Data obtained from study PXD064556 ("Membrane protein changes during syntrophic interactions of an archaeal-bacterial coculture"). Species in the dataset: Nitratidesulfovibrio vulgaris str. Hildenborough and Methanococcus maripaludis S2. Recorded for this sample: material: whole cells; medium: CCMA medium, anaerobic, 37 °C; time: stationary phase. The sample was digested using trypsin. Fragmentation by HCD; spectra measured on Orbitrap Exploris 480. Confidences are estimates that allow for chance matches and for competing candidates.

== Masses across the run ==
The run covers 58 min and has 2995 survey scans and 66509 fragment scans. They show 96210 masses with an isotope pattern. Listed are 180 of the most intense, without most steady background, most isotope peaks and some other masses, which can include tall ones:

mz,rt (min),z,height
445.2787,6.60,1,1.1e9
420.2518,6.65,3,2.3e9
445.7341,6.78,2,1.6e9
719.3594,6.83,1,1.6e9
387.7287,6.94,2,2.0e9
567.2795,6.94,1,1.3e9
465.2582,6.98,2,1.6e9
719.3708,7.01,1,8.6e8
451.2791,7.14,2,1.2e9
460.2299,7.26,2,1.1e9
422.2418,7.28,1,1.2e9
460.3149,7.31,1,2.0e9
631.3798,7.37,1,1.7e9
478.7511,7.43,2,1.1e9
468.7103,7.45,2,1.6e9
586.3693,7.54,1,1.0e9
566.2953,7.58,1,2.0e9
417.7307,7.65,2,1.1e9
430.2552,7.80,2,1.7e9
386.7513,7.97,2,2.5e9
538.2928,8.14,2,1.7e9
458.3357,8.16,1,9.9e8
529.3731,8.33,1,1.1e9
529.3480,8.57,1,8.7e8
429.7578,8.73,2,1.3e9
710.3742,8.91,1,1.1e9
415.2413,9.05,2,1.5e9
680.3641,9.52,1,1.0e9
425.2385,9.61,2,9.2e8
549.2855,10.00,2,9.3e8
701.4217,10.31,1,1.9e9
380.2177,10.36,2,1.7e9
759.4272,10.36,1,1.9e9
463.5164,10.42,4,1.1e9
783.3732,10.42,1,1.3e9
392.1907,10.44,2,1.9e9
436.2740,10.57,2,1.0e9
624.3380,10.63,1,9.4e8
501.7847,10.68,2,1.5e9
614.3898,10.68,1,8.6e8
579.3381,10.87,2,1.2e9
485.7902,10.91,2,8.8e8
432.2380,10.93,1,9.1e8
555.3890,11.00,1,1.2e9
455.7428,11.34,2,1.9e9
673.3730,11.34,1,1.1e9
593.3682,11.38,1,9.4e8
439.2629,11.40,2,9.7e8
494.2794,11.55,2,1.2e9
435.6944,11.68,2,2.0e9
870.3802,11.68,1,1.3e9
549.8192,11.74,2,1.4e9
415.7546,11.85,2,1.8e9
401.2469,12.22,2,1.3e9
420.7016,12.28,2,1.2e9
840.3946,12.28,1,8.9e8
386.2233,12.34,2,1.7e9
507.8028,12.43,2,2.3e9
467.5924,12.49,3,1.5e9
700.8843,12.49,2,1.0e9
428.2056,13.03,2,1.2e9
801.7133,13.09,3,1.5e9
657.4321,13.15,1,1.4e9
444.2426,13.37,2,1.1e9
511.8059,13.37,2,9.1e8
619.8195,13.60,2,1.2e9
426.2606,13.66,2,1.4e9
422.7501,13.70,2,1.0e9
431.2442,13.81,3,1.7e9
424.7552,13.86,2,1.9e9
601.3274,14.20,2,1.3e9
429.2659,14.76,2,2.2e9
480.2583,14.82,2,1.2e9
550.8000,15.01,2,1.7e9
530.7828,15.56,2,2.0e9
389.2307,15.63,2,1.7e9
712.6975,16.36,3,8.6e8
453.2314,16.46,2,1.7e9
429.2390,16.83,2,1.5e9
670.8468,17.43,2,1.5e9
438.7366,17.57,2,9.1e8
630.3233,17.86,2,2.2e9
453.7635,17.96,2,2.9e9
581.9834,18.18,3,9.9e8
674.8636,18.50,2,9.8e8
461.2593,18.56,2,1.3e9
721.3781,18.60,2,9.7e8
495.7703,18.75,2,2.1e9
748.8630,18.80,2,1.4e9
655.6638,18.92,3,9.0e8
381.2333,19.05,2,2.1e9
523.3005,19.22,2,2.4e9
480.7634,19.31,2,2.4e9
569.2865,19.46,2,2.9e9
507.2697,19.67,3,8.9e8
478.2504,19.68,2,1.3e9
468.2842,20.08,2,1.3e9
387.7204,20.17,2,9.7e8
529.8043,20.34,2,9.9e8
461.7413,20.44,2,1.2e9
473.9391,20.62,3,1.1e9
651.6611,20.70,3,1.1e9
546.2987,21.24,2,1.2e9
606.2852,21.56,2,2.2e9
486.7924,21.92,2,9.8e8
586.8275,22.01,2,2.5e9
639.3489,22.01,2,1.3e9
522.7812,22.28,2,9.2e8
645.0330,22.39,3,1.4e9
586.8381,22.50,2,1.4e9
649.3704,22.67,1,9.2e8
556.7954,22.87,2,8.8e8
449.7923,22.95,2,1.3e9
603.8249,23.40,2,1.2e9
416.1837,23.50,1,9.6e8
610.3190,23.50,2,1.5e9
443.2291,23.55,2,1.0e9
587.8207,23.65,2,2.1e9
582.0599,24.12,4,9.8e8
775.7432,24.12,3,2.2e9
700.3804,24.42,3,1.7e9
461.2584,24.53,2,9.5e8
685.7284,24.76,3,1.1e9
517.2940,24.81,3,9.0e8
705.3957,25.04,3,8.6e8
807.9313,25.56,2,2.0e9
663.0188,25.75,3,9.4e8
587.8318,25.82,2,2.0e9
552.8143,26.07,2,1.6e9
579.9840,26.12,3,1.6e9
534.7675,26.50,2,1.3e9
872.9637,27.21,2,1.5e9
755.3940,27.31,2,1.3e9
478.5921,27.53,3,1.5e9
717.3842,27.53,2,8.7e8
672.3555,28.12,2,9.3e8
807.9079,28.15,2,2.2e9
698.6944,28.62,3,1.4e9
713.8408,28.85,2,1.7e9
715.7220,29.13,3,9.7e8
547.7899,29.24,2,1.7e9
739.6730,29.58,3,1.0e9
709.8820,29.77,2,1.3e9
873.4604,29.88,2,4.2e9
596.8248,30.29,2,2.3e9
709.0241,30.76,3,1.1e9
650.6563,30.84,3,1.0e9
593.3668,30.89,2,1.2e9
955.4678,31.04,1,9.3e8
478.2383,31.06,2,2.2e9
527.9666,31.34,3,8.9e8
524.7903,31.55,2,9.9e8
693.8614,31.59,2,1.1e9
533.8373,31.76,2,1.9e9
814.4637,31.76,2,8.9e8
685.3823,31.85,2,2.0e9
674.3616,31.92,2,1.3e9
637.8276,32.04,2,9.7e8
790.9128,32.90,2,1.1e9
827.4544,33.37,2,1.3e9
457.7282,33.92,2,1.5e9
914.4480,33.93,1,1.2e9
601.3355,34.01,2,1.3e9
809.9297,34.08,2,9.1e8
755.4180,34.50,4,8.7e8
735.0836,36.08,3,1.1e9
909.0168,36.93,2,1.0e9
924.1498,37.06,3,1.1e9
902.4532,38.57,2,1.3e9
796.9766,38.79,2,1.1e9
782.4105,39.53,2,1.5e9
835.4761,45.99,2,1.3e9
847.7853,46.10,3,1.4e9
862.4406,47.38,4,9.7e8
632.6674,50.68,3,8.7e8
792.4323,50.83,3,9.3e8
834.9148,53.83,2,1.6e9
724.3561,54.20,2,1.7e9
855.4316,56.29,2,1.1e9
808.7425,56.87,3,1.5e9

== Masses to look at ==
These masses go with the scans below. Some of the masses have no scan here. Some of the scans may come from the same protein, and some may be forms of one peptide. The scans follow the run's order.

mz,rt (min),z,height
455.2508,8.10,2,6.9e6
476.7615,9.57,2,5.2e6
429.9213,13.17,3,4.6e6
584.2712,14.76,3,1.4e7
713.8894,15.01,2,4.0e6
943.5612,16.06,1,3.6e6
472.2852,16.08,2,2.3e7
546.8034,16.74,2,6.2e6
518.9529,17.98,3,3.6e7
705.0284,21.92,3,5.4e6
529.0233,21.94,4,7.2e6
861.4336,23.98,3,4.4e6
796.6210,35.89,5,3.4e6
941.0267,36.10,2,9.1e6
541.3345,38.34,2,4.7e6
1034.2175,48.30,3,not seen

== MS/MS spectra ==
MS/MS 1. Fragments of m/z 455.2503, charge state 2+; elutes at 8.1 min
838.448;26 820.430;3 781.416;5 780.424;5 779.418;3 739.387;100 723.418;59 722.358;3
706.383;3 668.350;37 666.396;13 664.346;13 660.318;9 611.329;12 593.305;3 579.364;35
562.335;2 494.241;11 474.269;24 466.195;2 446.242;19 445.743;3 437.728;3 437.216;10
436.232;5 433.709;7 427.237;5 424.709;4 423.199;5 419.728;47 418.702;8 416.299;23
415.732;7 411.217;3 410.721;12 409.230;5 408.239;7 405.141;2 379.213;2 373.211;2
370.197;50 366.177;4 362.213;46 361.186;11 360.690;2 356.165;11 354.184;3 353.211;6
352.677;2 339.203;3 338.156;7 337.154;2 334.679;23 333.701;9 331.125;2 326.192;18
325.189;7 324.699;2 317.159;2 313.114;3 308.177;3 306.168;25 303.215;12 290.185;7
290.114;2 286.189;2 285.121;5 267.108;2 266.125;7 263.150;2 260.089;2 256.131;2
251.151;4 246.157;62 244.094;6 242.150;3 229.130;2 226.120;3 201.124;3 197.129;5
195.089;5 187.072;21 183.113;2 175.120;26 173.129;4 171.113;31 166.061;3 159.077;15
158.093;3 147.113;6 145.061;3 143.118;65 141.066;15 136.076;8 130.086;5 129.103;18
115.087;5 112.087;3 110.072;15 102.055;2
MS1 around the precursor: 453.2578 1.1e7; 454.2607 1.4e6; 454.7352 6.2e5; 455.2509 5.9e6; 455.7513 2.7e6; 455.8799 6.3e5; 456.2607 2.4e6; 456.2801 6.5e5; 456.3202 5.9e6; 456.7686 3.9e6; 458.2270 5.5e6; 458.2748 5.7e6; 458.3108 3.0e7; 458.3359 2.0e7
Sequence: AVAGHLDAR
Match confidence: secure, 99%
Protein: peptidoglycan lytic exotransglycosylase (DVU_0887, Q72DP2, Nitratidesulfovibrio vulgaris)
Peak labels: 175.120: y1; 246.157: y2; 361.186: y3; 474.269: y4; 611.329: y5; 306.168: y5 2+; 668.350: y6; 334.679: y6 2+; 739.387: y7; 370.197: y7 2+; 838.448: y8; 419.728: y8 2+; 171.113: b2; 242.150: b3; 436.232: b5; 664.346: b7; 158.093: y1-NH3; 229.130: y2-NH3; 722.358: y7-NH3; 411.217: y8-NH3 2+; 143.118: a2; 408.239: a5; 446.242: prec-H2O 2+; 159.077: internal DA-CO; 187.072: internal DA; 195.089: internal GH; 251.151: internal HL; 266.125: internal AGH; 366.177: internal HLD; 379.213: internal AGHL; 423.199: internal GHLD; 437.216: internal HLDA; 110.072: immonium H; 112.087: immonium R-NH3

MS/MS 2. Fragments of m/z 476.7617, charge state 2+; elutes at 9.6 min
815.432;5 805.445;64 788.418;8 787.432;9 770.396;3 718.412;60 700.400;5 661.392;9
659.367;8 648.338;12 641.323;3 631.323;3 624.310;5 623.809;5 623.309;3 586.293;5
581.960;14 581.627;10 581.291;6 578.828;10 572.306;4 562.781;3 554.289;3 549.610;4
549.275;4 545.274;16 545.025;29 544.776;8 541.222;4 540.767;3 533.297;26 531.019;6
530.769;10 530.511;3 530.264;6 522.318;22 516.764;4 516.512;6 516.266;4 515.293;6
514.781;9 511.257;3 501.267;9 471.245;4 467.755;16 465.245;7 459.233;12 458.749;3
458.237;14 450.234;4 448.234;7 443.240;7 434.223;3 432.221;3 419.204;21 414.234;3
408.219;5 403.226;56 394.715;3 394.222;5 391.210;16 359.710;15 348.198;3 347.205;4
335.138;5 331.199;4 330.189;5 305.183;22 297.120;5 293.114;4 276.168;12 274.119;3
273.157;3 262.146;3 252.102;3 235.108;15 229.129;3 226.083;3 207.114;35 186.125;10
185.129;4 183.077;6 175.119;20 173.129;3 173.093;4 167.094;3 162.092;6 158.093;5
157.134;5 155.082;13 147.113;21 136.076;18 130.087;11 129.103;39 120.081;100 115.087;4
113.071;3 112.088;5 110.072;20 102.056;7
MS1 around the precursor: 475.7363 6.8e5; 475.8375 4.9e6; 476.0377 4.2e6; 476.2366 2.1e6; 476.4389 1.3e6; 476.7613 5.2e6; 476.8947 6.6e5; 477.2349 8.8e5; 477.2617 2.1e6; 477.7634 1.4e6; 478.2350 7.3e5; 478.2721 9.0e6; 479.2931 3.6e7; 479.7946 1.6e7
Sequence: FSGKLDGTK
Match confidence: secure, 99%
Protein: Helix-turn-helix transcriptional regulator (H0S71_07855, A0A8T3W890, Methanococcus maripaludis)
Peak labels: 147.113: y1; 305.183: y3; 533.297: y5; 661.392: y6; 331.199: y6 2+; 718.412: y7; 359.710: y7 2+; 805.445: y8; 403.226: y8 2+; 235.108: b2; 648.338: b6; 129.103: y1-H2O; 130.087: y1-NH3; 516.266: y5-NH3; 700.400: y7-H2O; 787.432: y8-H2O; 788.418: y8-NH3; 394.222: y8-H2O 2+; 394.715: y8-NH3 2+; 274.119: b3-H2O; 207.114: a2; 467.755: prec-H2O 2+; 186.125: internal GK; 273.157: internal SGK; 414.234: internal GKLD; 120.081: immonium F

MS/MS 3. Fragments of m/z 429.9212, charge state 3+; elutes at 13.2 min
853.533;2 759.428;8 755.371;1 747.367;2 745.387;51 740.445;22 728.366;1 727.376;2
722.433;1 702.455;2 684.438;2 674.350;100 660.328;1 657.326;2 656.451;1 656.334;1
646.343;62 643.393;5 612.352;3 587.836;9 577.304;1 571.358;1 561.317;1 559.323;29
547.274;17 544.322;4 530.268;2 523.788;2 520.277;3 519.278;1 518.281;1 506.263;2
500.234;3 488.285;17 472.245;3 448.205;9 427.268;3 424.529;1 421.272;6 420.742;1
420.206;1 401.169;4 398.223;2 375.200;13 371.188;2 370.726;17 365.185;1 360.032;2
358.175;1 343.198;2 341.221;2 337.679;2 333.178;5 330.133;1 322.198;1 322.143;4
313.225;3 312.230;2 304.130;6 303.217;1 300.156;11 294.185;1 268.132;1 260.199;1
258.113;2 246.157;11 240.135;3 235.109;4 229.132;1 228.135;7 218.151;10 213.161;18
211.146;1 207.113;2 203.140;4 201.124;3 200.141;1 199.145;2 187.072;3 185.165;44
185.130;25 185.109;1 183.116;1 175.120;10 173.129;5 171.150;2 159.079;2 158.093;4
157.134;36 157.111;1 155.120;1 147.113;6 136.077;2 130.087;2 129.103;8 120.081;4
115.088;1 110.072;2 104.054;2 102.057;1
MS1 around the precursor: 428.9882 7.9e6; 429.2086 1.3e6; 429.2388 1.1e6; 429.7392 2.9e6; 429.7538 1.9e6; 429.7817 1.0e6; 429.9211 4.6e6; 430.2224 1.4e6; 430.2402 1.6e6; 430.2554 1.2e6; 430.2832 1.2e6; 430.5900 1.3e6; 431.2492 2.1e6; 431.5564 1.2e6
Sequence: LSSFLPPKDRK
Match confidence: probable, 90%
Protein: Chemotaxis protein MotA (motA-2, Q729W8, Nitratidesulfovibrio vulgaris)
Peak labels: 147.113: y1; 303.217: y2; 643.393: y5; 322.198: y5 2+; 740.445: y6; 370.726: y6 2+; 853.533: y7; 427.268: y7 2+; 544.322: y9 2+; 587.836: y10 2+; 201.124: b2; 129.103: y1-H2O; 130.087: y1-NH3; 722.433: y6-H2O; 183.116: b2-H2O; 173.129: a2; 120.081: immonium F
Probable second peptide in the scan: VIVVDDAK [z=2] - 213.161: b2; 218.151: y2; 312.230: b3; 333.178: y3; 448.205: y4; 547.274: y5; 646.343: y6; 759.428: y7

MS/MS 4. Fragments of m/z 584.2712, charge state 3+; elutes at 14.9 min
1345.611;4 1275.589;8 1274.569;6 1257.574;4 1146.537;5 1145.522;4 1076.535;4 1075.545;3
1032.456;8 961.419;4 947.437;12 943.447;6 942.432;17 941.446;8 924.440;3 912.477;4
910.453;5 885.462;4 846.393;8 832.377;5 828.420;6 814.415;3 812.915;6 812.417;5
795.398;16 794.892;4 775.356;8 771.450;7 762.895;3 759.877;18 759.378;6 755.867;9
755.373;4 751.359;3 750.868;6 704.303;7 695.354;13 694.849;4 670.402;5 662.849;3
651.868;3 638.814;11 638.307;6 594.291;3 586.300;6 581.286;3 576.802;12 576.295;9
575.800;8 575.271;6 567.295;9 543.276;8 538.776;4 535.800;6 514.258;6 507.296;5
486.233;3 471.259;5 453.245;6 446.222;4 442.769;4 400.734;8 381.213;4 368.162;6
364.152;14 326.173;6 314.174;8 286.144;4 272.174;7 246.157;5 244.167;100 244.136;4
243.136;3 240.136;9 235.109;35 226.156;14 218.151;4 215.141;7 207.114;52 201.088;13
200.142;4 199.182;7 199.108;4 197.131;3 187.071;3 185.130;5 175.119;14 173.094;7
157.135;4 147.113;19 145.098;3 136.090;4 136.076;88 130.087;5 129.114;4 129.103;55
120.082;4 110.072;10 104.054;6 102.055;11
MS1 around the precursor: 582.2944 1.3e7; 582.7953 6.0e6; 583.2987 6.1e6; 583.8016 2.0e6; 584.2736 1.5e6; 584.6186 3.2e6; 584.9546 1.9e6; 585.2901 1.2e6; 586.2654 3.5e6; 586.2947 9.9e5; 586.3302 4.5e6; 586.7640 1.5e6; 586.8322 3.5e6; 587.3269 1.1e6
Sequence: unknown

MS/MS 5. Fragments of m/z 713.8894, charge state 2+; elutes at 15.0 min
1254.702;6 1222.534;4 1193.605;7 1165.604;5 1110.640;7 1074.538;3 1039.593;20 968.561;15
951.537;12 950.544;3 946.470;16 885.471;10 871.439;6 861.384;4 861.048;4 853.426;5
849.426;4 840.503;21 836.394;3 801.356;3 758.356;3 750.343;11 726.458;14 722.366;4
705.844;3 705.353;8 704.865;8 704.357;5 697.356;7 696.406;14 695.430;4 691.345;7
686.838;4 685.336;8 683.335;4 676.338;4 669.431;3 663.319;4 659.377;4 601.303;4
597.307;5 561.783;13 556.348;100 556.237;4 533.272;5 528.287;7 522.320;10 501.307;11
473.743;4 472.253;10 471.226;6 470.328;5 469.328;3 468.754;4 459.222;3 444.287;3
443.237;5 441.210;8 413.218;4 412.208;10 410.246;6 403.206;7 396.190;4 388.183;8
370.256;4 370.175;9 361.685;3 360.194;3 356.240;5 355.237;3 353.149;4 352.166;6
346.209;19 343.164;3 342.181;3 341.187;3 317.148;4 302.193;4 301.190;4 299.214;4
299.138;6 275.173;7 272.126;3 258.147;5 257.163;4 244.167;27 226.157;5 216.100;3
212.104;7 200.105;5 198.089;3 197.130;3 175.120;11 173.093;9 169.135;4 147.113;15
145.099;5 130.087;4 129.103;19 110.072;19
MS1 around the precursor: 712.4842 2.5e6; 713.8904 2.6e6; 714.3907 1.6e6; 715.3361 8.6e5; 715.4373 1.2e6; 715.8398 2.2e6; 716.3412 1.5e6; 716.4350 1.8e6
Sequence: ATGSAAQNGIPIAQK
Match confidence: secure, 99%
Protein: Conserved hypothetical Archael protein (MMP0010, Q6M1A6, Methanococcus maripaludis)
Peak labels: 147.113: y1; 275.173: y2; 346.209: y3; 556.348: y5; 669.431: y6; 726.458: y7; 840.503: y8; 968.561: y9; 1039.593: y10; 1110.640: y11; 1254.702: y13; 173.093: b2; 317.148: b4; 388.183: b5; 459.222: b6; 758.356: b9; 871.439: b10; 129.103: y1-H2O; 130.087: y1-NH3; 257.163: y2-H2O; 258.147: y2-NH3; 951.537: y9-NH3; 212.104: b3-H2O; 299.138: b4-H2O; 370.175: b5-H2O; 441.210: b6-H2O; 853.426: b10-H2O; 145.099: a2; 198.089: internal GSA-H2O; 200.105: internal AQ; 216.100: internal GSA; 410.246: internal PIAQ; 413.218: internal QNGI
Probable second peptide in the scan: VEREHATLEGAPVSGAAGEMK [z=3] - 663.319: y7; 722.366: b6; 946.470: y10; 1074.538: y12; 1193.605: b11

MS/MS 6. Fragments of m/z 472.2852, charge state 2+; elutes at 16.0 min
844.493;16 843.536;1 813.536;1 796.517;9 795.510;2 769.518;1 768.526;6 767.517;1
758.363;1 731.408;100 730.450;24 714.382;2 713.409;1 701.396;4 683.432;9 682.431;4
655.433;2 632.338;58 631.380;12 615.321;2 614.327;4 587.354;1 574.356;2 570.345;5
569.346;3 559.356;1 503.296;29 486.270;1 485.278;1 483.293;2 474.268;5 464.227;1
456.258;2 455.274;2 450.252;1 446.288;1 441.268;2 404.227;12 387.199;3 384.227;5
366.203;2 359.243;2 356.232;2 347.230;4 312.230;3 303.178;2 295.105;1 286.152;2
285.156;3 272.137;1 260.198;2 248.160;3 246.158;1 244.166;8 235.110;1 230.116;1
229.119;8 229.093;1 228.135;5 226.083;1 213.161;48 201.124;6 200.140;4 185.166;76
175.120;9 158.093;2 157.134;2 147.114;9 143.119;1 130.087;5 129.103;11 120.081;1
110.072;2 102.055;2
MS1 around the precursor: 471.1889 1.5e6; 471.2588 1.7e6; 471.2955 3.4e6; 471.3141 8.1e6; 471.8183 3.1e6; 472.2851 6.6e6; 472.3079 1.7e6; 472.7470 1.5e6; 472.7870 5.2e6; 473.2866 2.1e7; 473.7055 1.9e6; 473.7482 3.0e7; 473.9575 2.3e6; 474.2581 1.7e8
Sequence: VLVEVTQR
Match confidence: secure, 99%
Protein: Flagellin FlaG, putative (DVU_1442, Q72C42, Nitratidesulfovibrio vulgaris)
Peak labels: 175.120: y1; 303.178: y2; 404.227: y3; 503.296: y4; 632.338: y5; 731.408: y6; 844.493: y7; 213.161: b2; 312.230: b3; 441.268: b4; 158.093: y1-NH3; 286.152: y2-NH3; 387.199: y3-NH3; 486.270: y4-NH3; 614.327: y5-H2O; 714.382: y6-NH3; 185.166: a2; 201.124: internal VT; 229.119: internal VE; 230.116: internal TQ; 102.055: immonium E
Probable second peptide in the scan: VIVGGAVVTK [z=2] - 147.114: y1; 248.160: y2; 347.230: y3; 574.356: y6; 631.380: y7; 730.450: y8; 843.536: y9

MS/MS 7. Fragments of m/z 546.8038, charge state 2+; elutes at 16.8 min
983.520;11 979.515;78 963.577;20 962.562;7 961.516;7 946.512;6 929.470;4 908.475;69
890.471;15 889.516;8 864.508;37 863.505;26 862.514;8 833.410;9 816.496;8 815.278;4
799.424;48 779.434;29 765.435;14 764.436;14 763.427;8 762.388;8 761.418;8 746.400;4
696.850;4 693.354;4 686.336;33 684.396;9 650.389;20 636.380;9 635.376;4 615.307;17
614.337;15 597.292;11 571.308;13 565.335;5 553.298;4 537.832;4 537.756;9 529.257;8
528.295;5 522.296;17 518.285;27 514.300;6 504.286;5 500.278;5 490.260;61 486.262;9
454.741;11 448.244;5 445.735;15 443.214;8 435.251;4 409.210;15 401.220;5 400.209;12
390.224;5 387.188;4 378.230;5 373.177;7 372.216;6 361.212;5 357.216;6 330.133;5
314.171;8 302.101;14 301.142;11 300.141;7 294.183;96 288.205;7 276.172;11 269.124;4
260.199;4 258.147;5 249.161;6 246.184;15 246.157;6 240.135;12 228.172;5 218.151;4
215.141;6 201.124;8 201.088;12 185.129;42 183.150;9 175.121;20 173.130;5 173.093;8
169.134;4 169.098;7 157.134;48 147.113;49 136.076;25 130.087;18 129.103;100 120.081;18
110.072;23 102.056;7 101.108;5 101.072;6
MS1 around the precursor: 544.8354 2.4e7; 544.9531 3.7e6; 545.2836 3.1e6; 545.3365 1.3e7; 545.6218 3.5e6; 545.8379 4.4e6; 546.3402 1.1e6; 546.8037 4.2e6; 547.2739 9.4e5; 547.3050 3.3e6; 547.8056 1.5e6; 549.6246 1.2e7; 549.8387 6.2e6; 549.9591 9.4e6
Sequence: IAEEKIDFK
Match confidence: secure, 99%
Protein: Conserved hypothetical Archael protein (MMP0010, Q6M1A6, Methanococcus maripaludis)
Peak labels: 147.113: y1; 294.183: y2; 409.210: y3; 522.296: y4; 650.389: y5; 779.434: y6; 390.224: y6 2+; 908.475: y7; 454.741: y7 2+; 979.515: y8; 490.260: y8 2+; 185.129: b2; 314.171: b3; 443.214: b4; 571.308: b5; 684.396: b6; 799.424: b7; 129.103: y1-H2O; 130.087: y1-NH3; 276.172: y2-H2O; 504.286: y4-H2O; 761.418: y6-H2O; 890.471: y7-H2O; 445.735: y7-H2O 2+; 553.298: b5-H2O; 929.470: b8-NH3; 157.134: a2; 173.093: internal AE-CO; 201.088: internal AE; 240.135: internal EK-H2O; 258.147: internal EK; 330.133: internal AEE; 357.216: internal KID; 387.188: internal EEK; 101.108: immonium K; 102.056: immonium E; 120.081: immonium F

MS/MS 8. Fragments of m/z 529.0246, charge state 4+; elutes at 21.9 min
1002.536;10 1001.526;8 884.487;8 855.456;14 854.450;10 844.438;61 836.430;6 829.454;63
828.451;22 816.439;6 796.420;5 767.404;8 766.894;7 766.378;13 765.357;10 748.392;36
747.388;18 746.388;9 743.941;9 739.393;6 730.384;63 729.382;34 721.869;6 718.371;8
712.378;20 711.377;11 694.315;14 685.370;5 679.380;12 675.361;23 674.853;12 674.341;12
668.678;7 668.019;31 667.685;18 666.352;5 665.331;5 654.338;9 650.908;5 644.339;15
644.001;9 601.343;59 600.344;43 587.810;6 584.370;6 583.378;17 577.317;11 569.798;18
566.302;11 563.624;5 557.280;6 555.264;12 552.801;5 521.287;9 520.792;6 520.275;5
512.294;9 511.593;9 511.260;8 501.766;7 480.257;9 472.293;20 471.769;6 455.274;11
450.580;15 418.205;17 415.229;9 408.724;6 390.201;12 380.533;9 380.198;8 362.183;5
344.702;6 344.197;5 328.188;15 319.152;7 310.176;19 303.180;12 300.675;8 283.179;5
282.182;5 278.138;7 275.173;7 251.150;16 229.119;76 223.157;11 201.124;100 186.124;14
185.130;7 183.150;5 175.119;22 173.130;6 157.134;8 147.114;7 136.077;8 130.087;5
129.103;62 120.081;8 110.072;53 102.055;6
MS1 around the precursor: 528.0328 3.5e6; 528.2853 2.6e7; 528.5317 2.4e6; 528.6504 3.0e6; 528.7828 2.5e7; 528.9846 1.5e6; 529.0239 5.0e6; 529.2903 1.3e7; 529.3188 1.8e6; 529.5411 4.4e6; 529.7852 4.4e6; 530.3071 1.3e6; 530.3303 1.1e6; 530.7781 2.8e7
Sequence: HLEEQGAPLHFSIVHDAGR
Match confidence: secure, 99%
Protein: Flagellin FlaG, putative (DVU_1442, Q72C42, Nitratidesulfovibrio vulgaris)
Peak labels: 175.119: y1; 303.180: y3; 418.205: y4; 555.264: y5; 278.138: y5 2+; 654.338: y6; 767.404: y7; 854.450: y8; 1001.526: y9; 569.798: y10 2+; 674.853: y12 2+; 251.150: b2; 380.198: b3; 319.152: b5 2+; 694.315: b6; 765.357: b7; 730.384: b13 2+; 520.275: b14 3+; 836.430: y8-H2O; 666.352: y12-NH3 2+; 362.183: b3-H2O; 721.869: b13-NH3 2+; 223.157: a2; 282.182: internal APL; 102.055: immonium E; 110.072: immonium H; 120.081: immonium F; 1002.536: y9 13C

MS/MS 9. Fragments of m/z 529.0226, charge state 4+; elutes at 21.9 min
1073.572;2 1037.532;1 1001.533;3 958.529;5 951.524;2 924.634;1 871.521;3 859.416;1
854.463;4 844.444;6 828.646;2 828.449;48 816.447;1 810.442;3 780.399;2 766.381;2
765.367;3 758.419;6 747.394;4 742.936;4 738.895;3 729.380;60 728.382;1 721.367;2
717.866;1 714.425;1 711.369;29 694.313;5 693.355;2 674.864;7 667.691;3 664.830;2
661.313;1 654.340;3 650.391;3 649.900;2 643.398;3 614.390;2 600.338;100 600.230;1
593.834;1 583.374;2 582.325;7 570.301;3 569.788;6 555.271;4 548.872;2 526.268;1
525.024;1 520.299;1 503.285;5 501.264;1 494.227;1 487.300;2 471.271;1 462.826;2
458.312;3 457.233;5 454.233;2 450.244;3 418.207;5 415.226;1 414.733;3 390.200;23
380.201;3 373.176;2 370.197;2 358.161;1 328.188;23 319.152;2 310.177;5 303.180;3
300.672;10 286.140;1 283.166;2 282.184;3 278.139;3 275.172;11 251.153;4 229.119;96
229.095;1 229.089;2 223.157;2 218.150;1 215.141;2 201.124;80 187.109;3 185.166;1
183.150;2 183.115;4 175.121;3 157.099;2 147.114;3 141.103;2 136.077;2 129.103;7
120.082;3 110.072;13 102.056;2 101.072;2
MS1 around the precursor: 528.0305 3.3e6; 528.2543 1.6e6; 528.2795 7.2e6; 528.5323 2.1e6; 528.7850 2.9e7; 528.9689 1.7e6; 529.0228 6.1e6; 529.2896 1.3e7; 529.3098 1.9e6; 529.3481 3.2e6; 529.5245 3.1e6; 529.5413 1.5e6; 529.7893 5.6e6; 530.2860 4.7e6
The same precursor as scan 8 and at about the same time. Shared peaks include that scan's y4, y5, y5 2+, y6, y8, y9, y10 2+ and y12 2+.
Sequence: HLEEQGAPLHFSIVHDAGR
Match confidence: probable, 90%
Protein: Flagellin FlaG, putative (DVU_1442, Q72C42, Nitratidesulfovibrio vulgaris)
Peak labels: 175.121: y1; 303.180: y3; 418.207: y4; 555.271: y5; 278.139: y5 2+; 654.340: y6; 854.463: y8; 1001.533: y9; 501.264: y9 2+; 569.788: y10 2+; 380.201: y10 3+; 674.864: y12 2+; 450.244: y12 3+; 738.895: y14 2+; 251.153: b2; 319.152: b5 2+; 694.313: b6; 765.367: b7; 664.830: b12-H2O 2+; 721.367: b13-H2O 2+; 223.157: a2; 101.072: immonium Q; 102.056: immonium E; 110.072: immonium H; 120.082: immonium F

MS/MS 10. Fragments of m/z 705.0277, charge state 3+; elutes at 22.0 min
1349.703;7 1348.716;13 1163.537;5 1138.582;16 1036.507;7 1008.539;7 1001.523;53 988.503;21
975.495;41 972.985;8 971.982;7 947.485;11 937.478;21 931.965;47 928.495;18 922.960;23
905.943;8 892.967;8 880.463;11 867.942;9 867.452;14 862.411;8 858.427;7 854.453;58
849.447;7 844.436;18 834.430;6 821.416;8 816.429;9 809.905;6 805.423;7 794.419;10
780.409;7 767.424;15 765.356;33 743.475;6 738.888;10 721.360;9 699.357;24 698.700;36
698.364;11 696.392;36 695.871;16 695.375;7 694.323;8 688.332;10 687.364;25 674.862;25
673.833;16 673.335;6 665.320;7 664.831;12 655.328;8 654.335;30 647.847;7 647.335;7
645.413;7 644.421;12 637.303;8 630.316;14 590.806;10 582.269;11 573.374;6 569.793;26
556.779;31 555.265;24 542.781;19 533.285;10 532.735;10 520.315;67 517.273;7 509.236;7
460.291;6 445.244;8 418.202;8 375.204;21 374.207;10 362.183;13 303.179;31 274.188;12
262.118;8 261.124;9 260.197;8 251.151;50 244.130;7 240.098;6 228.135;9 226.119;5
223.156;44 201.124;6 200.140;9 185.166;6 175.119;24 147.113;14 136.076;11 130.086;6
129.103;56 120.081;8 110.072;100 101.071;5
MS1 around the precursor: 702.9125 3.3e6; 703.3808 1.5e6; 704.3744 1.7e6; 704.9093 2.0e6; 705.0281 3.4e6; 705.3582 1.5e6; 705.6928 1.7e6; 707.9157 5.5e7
The same neutral mass as scan 9, at another charge and at about the same time. Recurring here: that scan's y4, y5, y6, y8, y9, y10 2+, y12 2+ and y14 2+.
Sequence: HLEEQGAPLHFSIVHDAGR
Match confidence: secure, 99%
Protein: Flagellin FlaG, putative (DVU_1442, Q72C42, Nitratidesulfovibrio vulgaris)
Peak labels: 175.119: y1; 303.179: y3; 418.202: y4; 555.265: y5; 654.335: y6; 767.424: y7; 854.453: y8; 1001.523: y9; 1138.582: y10; 569.793: y10 2+; 1348.716: y12; 674.862: y12 2+; 738.888: y14 2+; 867.452: y16 2+; 931.965: y17 2+; 988.503: y18 2+; 251.151: b2; 509.236: b4; 637.303: b5; 694.323: b6; 765.356: b7; 862.411: b8; 975.495: b9; 556.779: b10 2+; 630.316: b11 2+; 673.833: b12 2+; 905.943: b16 2+; 375.204: y7-H2O 2+; 794.419: y15-NH3 2+; 922.960: y17-H2O 2+; 362.183: b3-H2O; 664.831: b12-H2O 2+; 665.320: b12-NH3 2+; 721.360: b13-H2O 2+; 223.156: a2; 699.357: prec-NH3 3+; 201.124: internal SI; 226.119: internal GAP; 101.071: immonium Q; 110.072: immonium H; 120.081: immonium F

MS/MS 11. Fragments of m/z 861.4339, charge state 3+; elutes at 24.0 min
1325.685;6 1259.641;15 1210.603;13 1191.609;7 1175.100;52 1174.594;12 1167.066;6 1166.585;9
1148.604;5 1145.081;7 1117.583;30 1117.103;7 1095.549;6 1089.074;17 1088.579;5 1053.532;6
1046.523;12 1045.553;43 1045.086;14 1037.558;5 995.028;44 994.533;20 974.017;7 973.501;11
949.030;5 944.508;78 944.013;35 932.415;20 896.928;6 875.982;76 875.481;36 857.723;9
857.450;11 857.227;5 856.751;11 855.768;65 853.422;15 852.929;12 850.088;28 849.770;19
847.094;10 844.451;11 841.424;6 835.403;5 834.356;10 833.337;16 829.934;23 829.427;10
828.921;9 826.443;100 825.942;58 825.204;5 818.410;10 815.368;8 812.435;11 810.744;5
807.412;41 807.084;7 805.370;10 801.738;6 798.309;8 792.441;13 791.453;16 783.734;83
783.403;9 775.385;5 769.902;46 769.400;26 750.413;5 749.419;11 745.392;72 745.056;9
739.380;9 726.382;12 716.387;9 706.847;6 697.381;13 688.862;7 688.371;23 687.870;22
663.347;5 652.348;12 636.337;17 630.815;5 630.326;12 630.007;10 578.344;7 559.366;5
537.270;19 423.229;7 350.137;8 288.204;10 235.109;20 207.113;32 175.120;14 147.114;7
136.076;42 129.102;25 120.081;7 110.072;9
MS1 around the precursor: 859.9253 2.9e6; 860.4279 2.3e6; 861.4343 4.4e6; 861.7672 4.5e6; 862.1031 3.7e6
Sequence: YADGSTTHVLYAGQNGRPYVSLGR
Match confidence: secure, 99%
Protein: peptidoglycan lytic exotransglycosylase (DVU_0887, Q72DP2, Nitratidesulfovibrio vulgaris)
Peak labels: 175.120: y1; 791.453: y7; 652.348: y12 2+; 687.870: y13 2+; 769.400: y14 2+; 825.942: y15 2+; 875.481: y16 2+; 944.013: y17 2+; 994.533: y18 2+; 1088.579: y20 2+; 1117.103: y21 2+; 745.056: y21 3+; 1174.594: y22 2+; 783.403: y22 3+; 807.084: y23 3+; 235.109: b2; 350.137: b3; 833.337: b8; 932.415: b9; 1167.066: b22-H2O 2+; 207.113: a2; 855.768: prec-NH3 3+; 110.072: immonium H; 136.076: immonium Y; 688.371: y13 2+ 13C; 769.902: y14 2+ 13C; 826.443: y15 2+ 13C; 875.982: y16 2+ 13C; 944.508: y17 2+ 13C; 995.028: y18 2+ 13C

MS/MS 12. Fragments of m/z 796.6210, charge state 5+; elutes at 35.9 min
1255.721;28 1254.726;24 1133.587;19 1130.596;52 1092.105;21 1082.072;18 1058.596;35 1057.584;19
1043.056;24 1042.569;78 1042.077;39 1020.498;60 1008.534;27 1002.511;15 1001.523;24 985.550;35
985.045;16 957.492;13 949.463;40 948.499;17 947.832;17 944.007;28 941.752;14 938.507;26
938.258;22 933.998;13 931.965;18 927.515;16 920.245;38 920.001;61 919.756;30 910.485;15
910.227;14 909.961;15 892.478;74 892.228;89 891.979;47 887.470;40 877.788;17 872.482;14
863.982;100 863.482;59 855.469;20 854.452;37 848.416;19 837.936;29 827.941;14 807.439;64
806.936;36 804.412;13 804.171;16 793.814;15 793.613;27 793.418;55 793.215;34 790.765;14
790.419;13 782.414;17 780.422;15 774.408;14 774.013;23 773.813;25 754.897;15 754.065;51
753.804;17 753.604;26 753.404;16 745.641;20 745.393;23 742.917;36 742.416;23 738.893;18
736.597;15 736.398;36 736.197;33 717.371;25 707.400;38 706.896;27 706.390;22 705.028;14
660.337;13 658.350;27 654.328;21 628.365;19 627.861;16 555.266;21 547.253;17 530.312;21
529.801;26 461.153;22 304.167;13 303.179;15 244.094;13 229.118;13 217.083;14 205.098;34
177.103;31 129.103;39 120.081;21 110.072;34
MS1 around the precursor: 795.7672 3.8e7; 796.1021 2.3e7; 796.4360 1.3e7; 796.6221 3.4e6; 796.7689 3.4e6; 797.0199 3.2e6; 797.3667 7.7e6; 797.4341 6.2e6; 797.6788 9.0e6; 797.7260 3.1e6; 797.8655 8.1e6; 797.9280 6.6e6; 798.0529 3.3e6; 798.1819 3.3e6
Compared with scan 8, this peptide measures about 1866.00 Da heavier. The peaks in common include scan 8's y3, y5, y8 and y9.
Sequence: DTSPEKLQERLEALQKHLEEQGAPLHFSIVHDAGR
Match confidence: probable, 90%
Protein: Flagellin FlaG, putative (DVU_1442, Q72C42, Nitratidesulfovibrio vulgaris)
Peak labels: 303.179: y3; 555.266: y5; 854.452: y8; 1001.523: y9; 738.893: y14 2+; 931.965: y17 2+; 705.028: y19 3+; 790.419: y21 3+; 753.404: y33 5+; 217.083: b2; 933.998: b16 2+; 706.390: b18 3+; 877.788: b23 3+; 947.832: b25 3+; 793.215: prec-NH3 5+; 110.072: immonium H; 120.081: immonium F; 753.604: y33 5+ 13C; 753.804: y33 5+ 13C2; 793.418: prec-NH3 5+ 13C; 793.613: prec-NH3 5+ 13C2; 793.814: prec-NH3 5+ 13C3
Probable second peptide in the scan: SEDEIATMWQLDR [z=2] - 461.153: b4; 717.371: y5; 848.416: y6; 949.463: y7; 1020.498: y8; 1133.587: y9

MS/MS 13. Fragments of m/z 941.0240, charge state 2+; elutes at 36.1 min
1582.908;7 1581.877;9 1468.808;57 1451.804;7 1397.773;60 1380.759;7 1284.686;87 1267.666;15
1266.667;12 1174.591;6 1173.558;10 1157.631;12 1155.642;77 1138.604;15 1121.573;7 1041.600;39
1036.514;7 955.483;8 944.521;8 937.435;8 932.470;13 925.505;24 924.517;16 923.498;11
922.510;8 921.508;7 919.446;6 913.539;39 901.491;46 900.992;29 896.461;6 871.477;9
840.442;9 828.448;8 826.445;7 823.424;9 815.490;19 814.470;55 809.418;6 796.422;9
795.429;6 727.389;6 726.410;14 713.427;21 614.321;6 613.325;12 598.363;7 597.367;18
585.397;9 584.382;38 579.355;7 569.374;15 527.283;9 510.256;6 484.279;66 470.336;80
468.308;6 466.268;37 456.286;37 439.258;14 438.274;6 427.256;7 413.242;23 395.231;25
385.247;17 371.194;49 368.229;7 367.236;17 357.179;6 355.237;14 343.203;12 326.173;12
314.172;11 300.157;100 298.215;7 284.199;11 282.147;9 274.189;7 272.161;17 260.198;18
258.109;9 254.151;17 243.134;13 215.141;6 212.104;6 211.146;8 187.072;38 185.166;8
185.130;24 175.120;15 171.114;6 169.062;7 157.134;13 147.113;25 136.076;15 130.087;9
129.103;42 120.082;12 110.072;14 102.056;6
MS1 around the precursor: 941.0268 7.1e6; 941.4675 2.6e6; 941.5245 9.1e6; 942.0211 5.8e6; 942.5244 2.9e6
Sequence: EGIIALENVQTENPLIK
Match confidence: secure, 99%
Protein: Chemotaxis protein MotA (motA-2, Q729W8, Nitratidesulfovibrio vulgaris)
Peak labels: 147.113: y1; 260.198: y2; 470.336: y4; 584.382: y5; 713.427: y6; 814.470: y7; 1041.600: y9; 1155.642: y10; 1284.686: y11; 1397.773: y12; 1468.808: y13; 1581.877: y14; 187.072: b2; 300.157: b3; 413.242: b4; 484.279: b5; 597.367: b6; 726.410: b7; 840.442: b8; 129.103: y1-H2O; 130.087: y1-NH3; 924.517: y8-H2O; 925.505: y8-NH3; 1138.604: y10-NH3; 1266.667: y11-H2O; 1267.666: y11-NH3; 169.062: b2-H2O; 282.147: b3-H2O; 395.231: b4-H2O; 466.268: b5-H2O; 579.355: b6-H2O; 823.424: b8-NH3; 921.508: b9-H2O; 102.056: a1; 272.161: a3; 385.247: a4; 456.286: a5; 157.134: internal IA-CO; 171.114: internal GI; 185.130: internal IA; 211.146: internal PL; 212.104: internal NP; 215.141: internal LE-CO; 243.134: internal LE; 284.199: internal GII; 298.215: internal IIA; 314.172: internal ALE; 355.237: internal GIIA; 357.179: internal LEN; 427.256: internal IALE; 438.274: internal NPLI

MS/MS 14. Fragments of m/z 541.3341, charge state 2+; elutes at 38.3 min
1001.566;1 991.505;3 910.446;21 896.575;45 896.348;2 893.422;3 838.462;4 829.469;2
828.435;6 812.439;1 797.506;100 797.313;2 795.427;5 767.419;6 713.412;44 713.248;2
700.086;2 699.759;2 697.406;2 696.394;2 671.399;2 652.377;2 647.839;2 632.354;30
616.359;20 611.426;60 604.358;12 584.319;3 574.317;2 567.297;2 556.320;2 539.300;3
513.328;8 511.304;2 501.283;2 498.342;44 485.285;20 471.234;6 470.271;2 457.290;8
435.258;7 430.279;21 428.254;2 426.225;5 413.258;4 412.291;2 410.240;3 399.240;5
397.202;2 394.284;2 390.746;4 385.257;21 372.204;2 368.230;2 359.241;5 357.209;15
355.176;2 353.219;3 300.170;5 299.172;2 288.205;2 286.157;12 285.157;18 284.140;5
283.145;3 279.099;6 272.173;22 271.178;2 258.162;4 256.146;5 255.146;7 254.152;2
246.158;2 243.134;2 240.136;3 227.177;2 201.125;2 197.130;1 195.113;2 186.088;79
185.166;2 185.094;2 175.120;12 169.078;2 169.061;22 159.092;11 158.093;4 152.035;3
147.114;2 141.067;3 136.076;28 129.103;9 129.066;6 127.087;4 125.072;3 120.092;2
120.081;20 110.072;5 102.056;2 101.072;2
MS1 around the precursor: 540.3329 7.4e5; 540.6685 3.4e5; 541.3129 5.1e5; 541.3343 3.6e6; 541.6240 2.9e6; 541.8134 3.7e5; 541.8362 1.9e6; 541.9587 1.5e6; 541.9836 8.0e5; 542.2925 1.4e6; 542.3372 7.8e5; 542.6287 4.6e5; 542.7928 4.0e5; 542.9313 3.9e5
Sequence: GQVWLLLPR
Match confidence: secure, 99%
Protein: peptidoglycan lytic exotransglycosylase (DVU_0887, Q72DP2, Nitratidesulfovibrio vulgaris)
Peak labels: 175.120: y1; 272.173: y2; 385.257: y3; 498.342: y4; 611.426: y5; 797.506: y6; 896.575: y7; 186.088: b2; 285.157: b3; 471.234: b4; 584.319: b5; 697.406: b6; 255.146: y2-NH3; 368.230: y3-NH3; 390.746: y6-NH3 2+; 169.061: b2-NH3; 567.297: b5-NH3; 158.093: a2; 227.177: internal LL; 258.162: internal VW-CO; 286.157: internal VW; 300.170: internal WL; 399.240: internal VWL; 413.258: internal WLL; 101.072: immonium Q; 159.092: immonium W
Probable second peptide in the scan: RGASLFYDPWAALR [z=3] - 288.205: y2; 359.241: y3; 430.279: y4; 485.285: b5; 616.359: y5; 632.354: b6; 713.412: y6; 828.435: y7; 910.446: b8; 991.505: y8

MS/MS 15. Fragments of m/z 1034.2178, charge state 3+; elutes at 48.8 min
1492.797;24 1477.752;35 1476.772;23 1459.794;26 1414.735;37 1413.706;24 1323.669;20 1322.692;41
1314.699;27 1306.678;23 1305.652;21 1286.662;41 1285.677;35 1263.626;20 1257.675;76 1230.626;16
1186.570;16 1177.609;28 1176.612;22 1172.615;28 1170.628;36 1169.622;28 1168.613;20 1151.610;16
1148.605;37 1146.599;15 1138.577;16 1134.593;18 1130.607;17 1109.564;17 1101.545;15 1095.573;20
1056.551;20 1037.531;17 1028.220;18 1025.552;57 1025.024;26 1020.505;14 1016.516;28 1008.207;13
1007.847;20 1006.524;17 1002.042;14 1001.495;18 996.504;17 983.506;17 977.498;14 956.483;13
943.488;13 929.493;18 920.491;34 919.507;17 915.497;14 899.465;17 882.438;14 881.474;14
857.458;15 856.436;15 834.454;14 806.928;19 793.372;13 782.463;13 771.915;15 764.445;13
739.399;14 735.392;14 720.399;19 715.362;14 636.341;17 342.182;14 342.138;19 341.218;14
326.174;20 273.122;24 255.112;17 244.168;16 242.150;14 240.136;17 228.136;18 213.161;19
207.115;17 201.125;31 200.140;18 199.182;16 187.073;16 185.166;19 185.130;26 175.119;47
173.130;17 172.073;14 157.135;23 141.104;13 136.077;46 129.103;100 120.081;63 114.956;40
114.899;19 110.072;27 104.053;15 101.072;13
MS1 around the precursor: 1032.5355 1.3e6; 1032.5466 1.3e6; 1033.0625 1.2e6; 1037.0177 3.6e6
Sequence: unidentified

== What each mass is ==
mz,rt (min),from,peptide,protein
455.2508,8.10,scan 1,AVAGHLDAR,peptidoglycan lytic exotransglycosylase (Q72DP2)
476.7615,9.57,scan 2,FSGKLDGTK,Helix-turn-helix transcriptional regulator (A0A8T3W890)
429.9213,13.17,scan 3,LSSFLPPKDRK,motA-2
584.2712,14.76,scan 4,no label,-
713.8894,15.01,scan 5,ATGSAAQNGIPIAQK,Conserved hypothetical Archael protein (Q6M1A6)
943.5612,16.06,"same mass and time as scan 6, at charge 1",VLVEVTQR,"Flagellin FlaG, putative (Q72C42)"
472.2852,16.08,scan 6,VLVEVTQR,"Flagellin FlaG, putative (Q72C42)"
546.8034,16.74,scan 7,IAEEKIDFK,Conserved hypothetical Archael protein (Q6M1A6)
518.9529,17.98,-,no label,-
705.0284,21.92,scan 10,HLEEQGAPLHFSIVHDAGR,"Flagellin FlaG, putative (Q72C42)"
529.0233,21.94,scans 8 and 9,HLEEQGAPLHFSIVHDAGR,"Flagellin FlaG, putative (Q72C42)"
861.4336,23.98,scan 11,YADGSTTHVLYAGQNGRPYVSLGR,peptidoglycan lytic exotransglycosylase (Q72DP2)
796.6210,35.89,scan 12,DTSPEKLQERLEALQKHLEEQGAPLHFSIVHDAGR,"Flagellin FlaG, putative (Q72C42)"
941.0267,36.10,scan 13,EGIIALENVQTENPLIK,motA-2
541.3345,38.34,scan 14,GQVWLLLPR,peptidoglycan lytic exotransglycosylase (Q72DP2)
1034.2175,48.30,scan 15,no label,-

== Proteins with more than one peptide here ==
- Scans 1, 11 and 14: 3 peptides of peptidoglycan lytic exotransglycosylase (DVU_0887, Q72DP2, Nitratidesulfovibrio vulgaris). These scans cover residues 261-284 and 407-424 of its 424 residues.
- Scans 3 and 13: 2 peptides of Chemotaxis protein MotA (motA-2, Q729W8, Nitratidesulfovibrio vulgaris). These scans cover residues 90-106 and 238-248 of its 253 residues.
- Scans 5 and 7: 2 peptides of Conserved hypothetical Archael protein (MMP0010, Q6M1A6, Methanococcus maripaludis). These scans cover residues 34-48 and 83-91 of its 141 residues.
- Scans 6, 8, 9, 10 and 12: 3 peptides of Flagellin FlaG, putative (DVU_1442, Q72C42, Nitratidesulfovibrio vulgaris). These scans cover residues 49-91 of its 124 residues.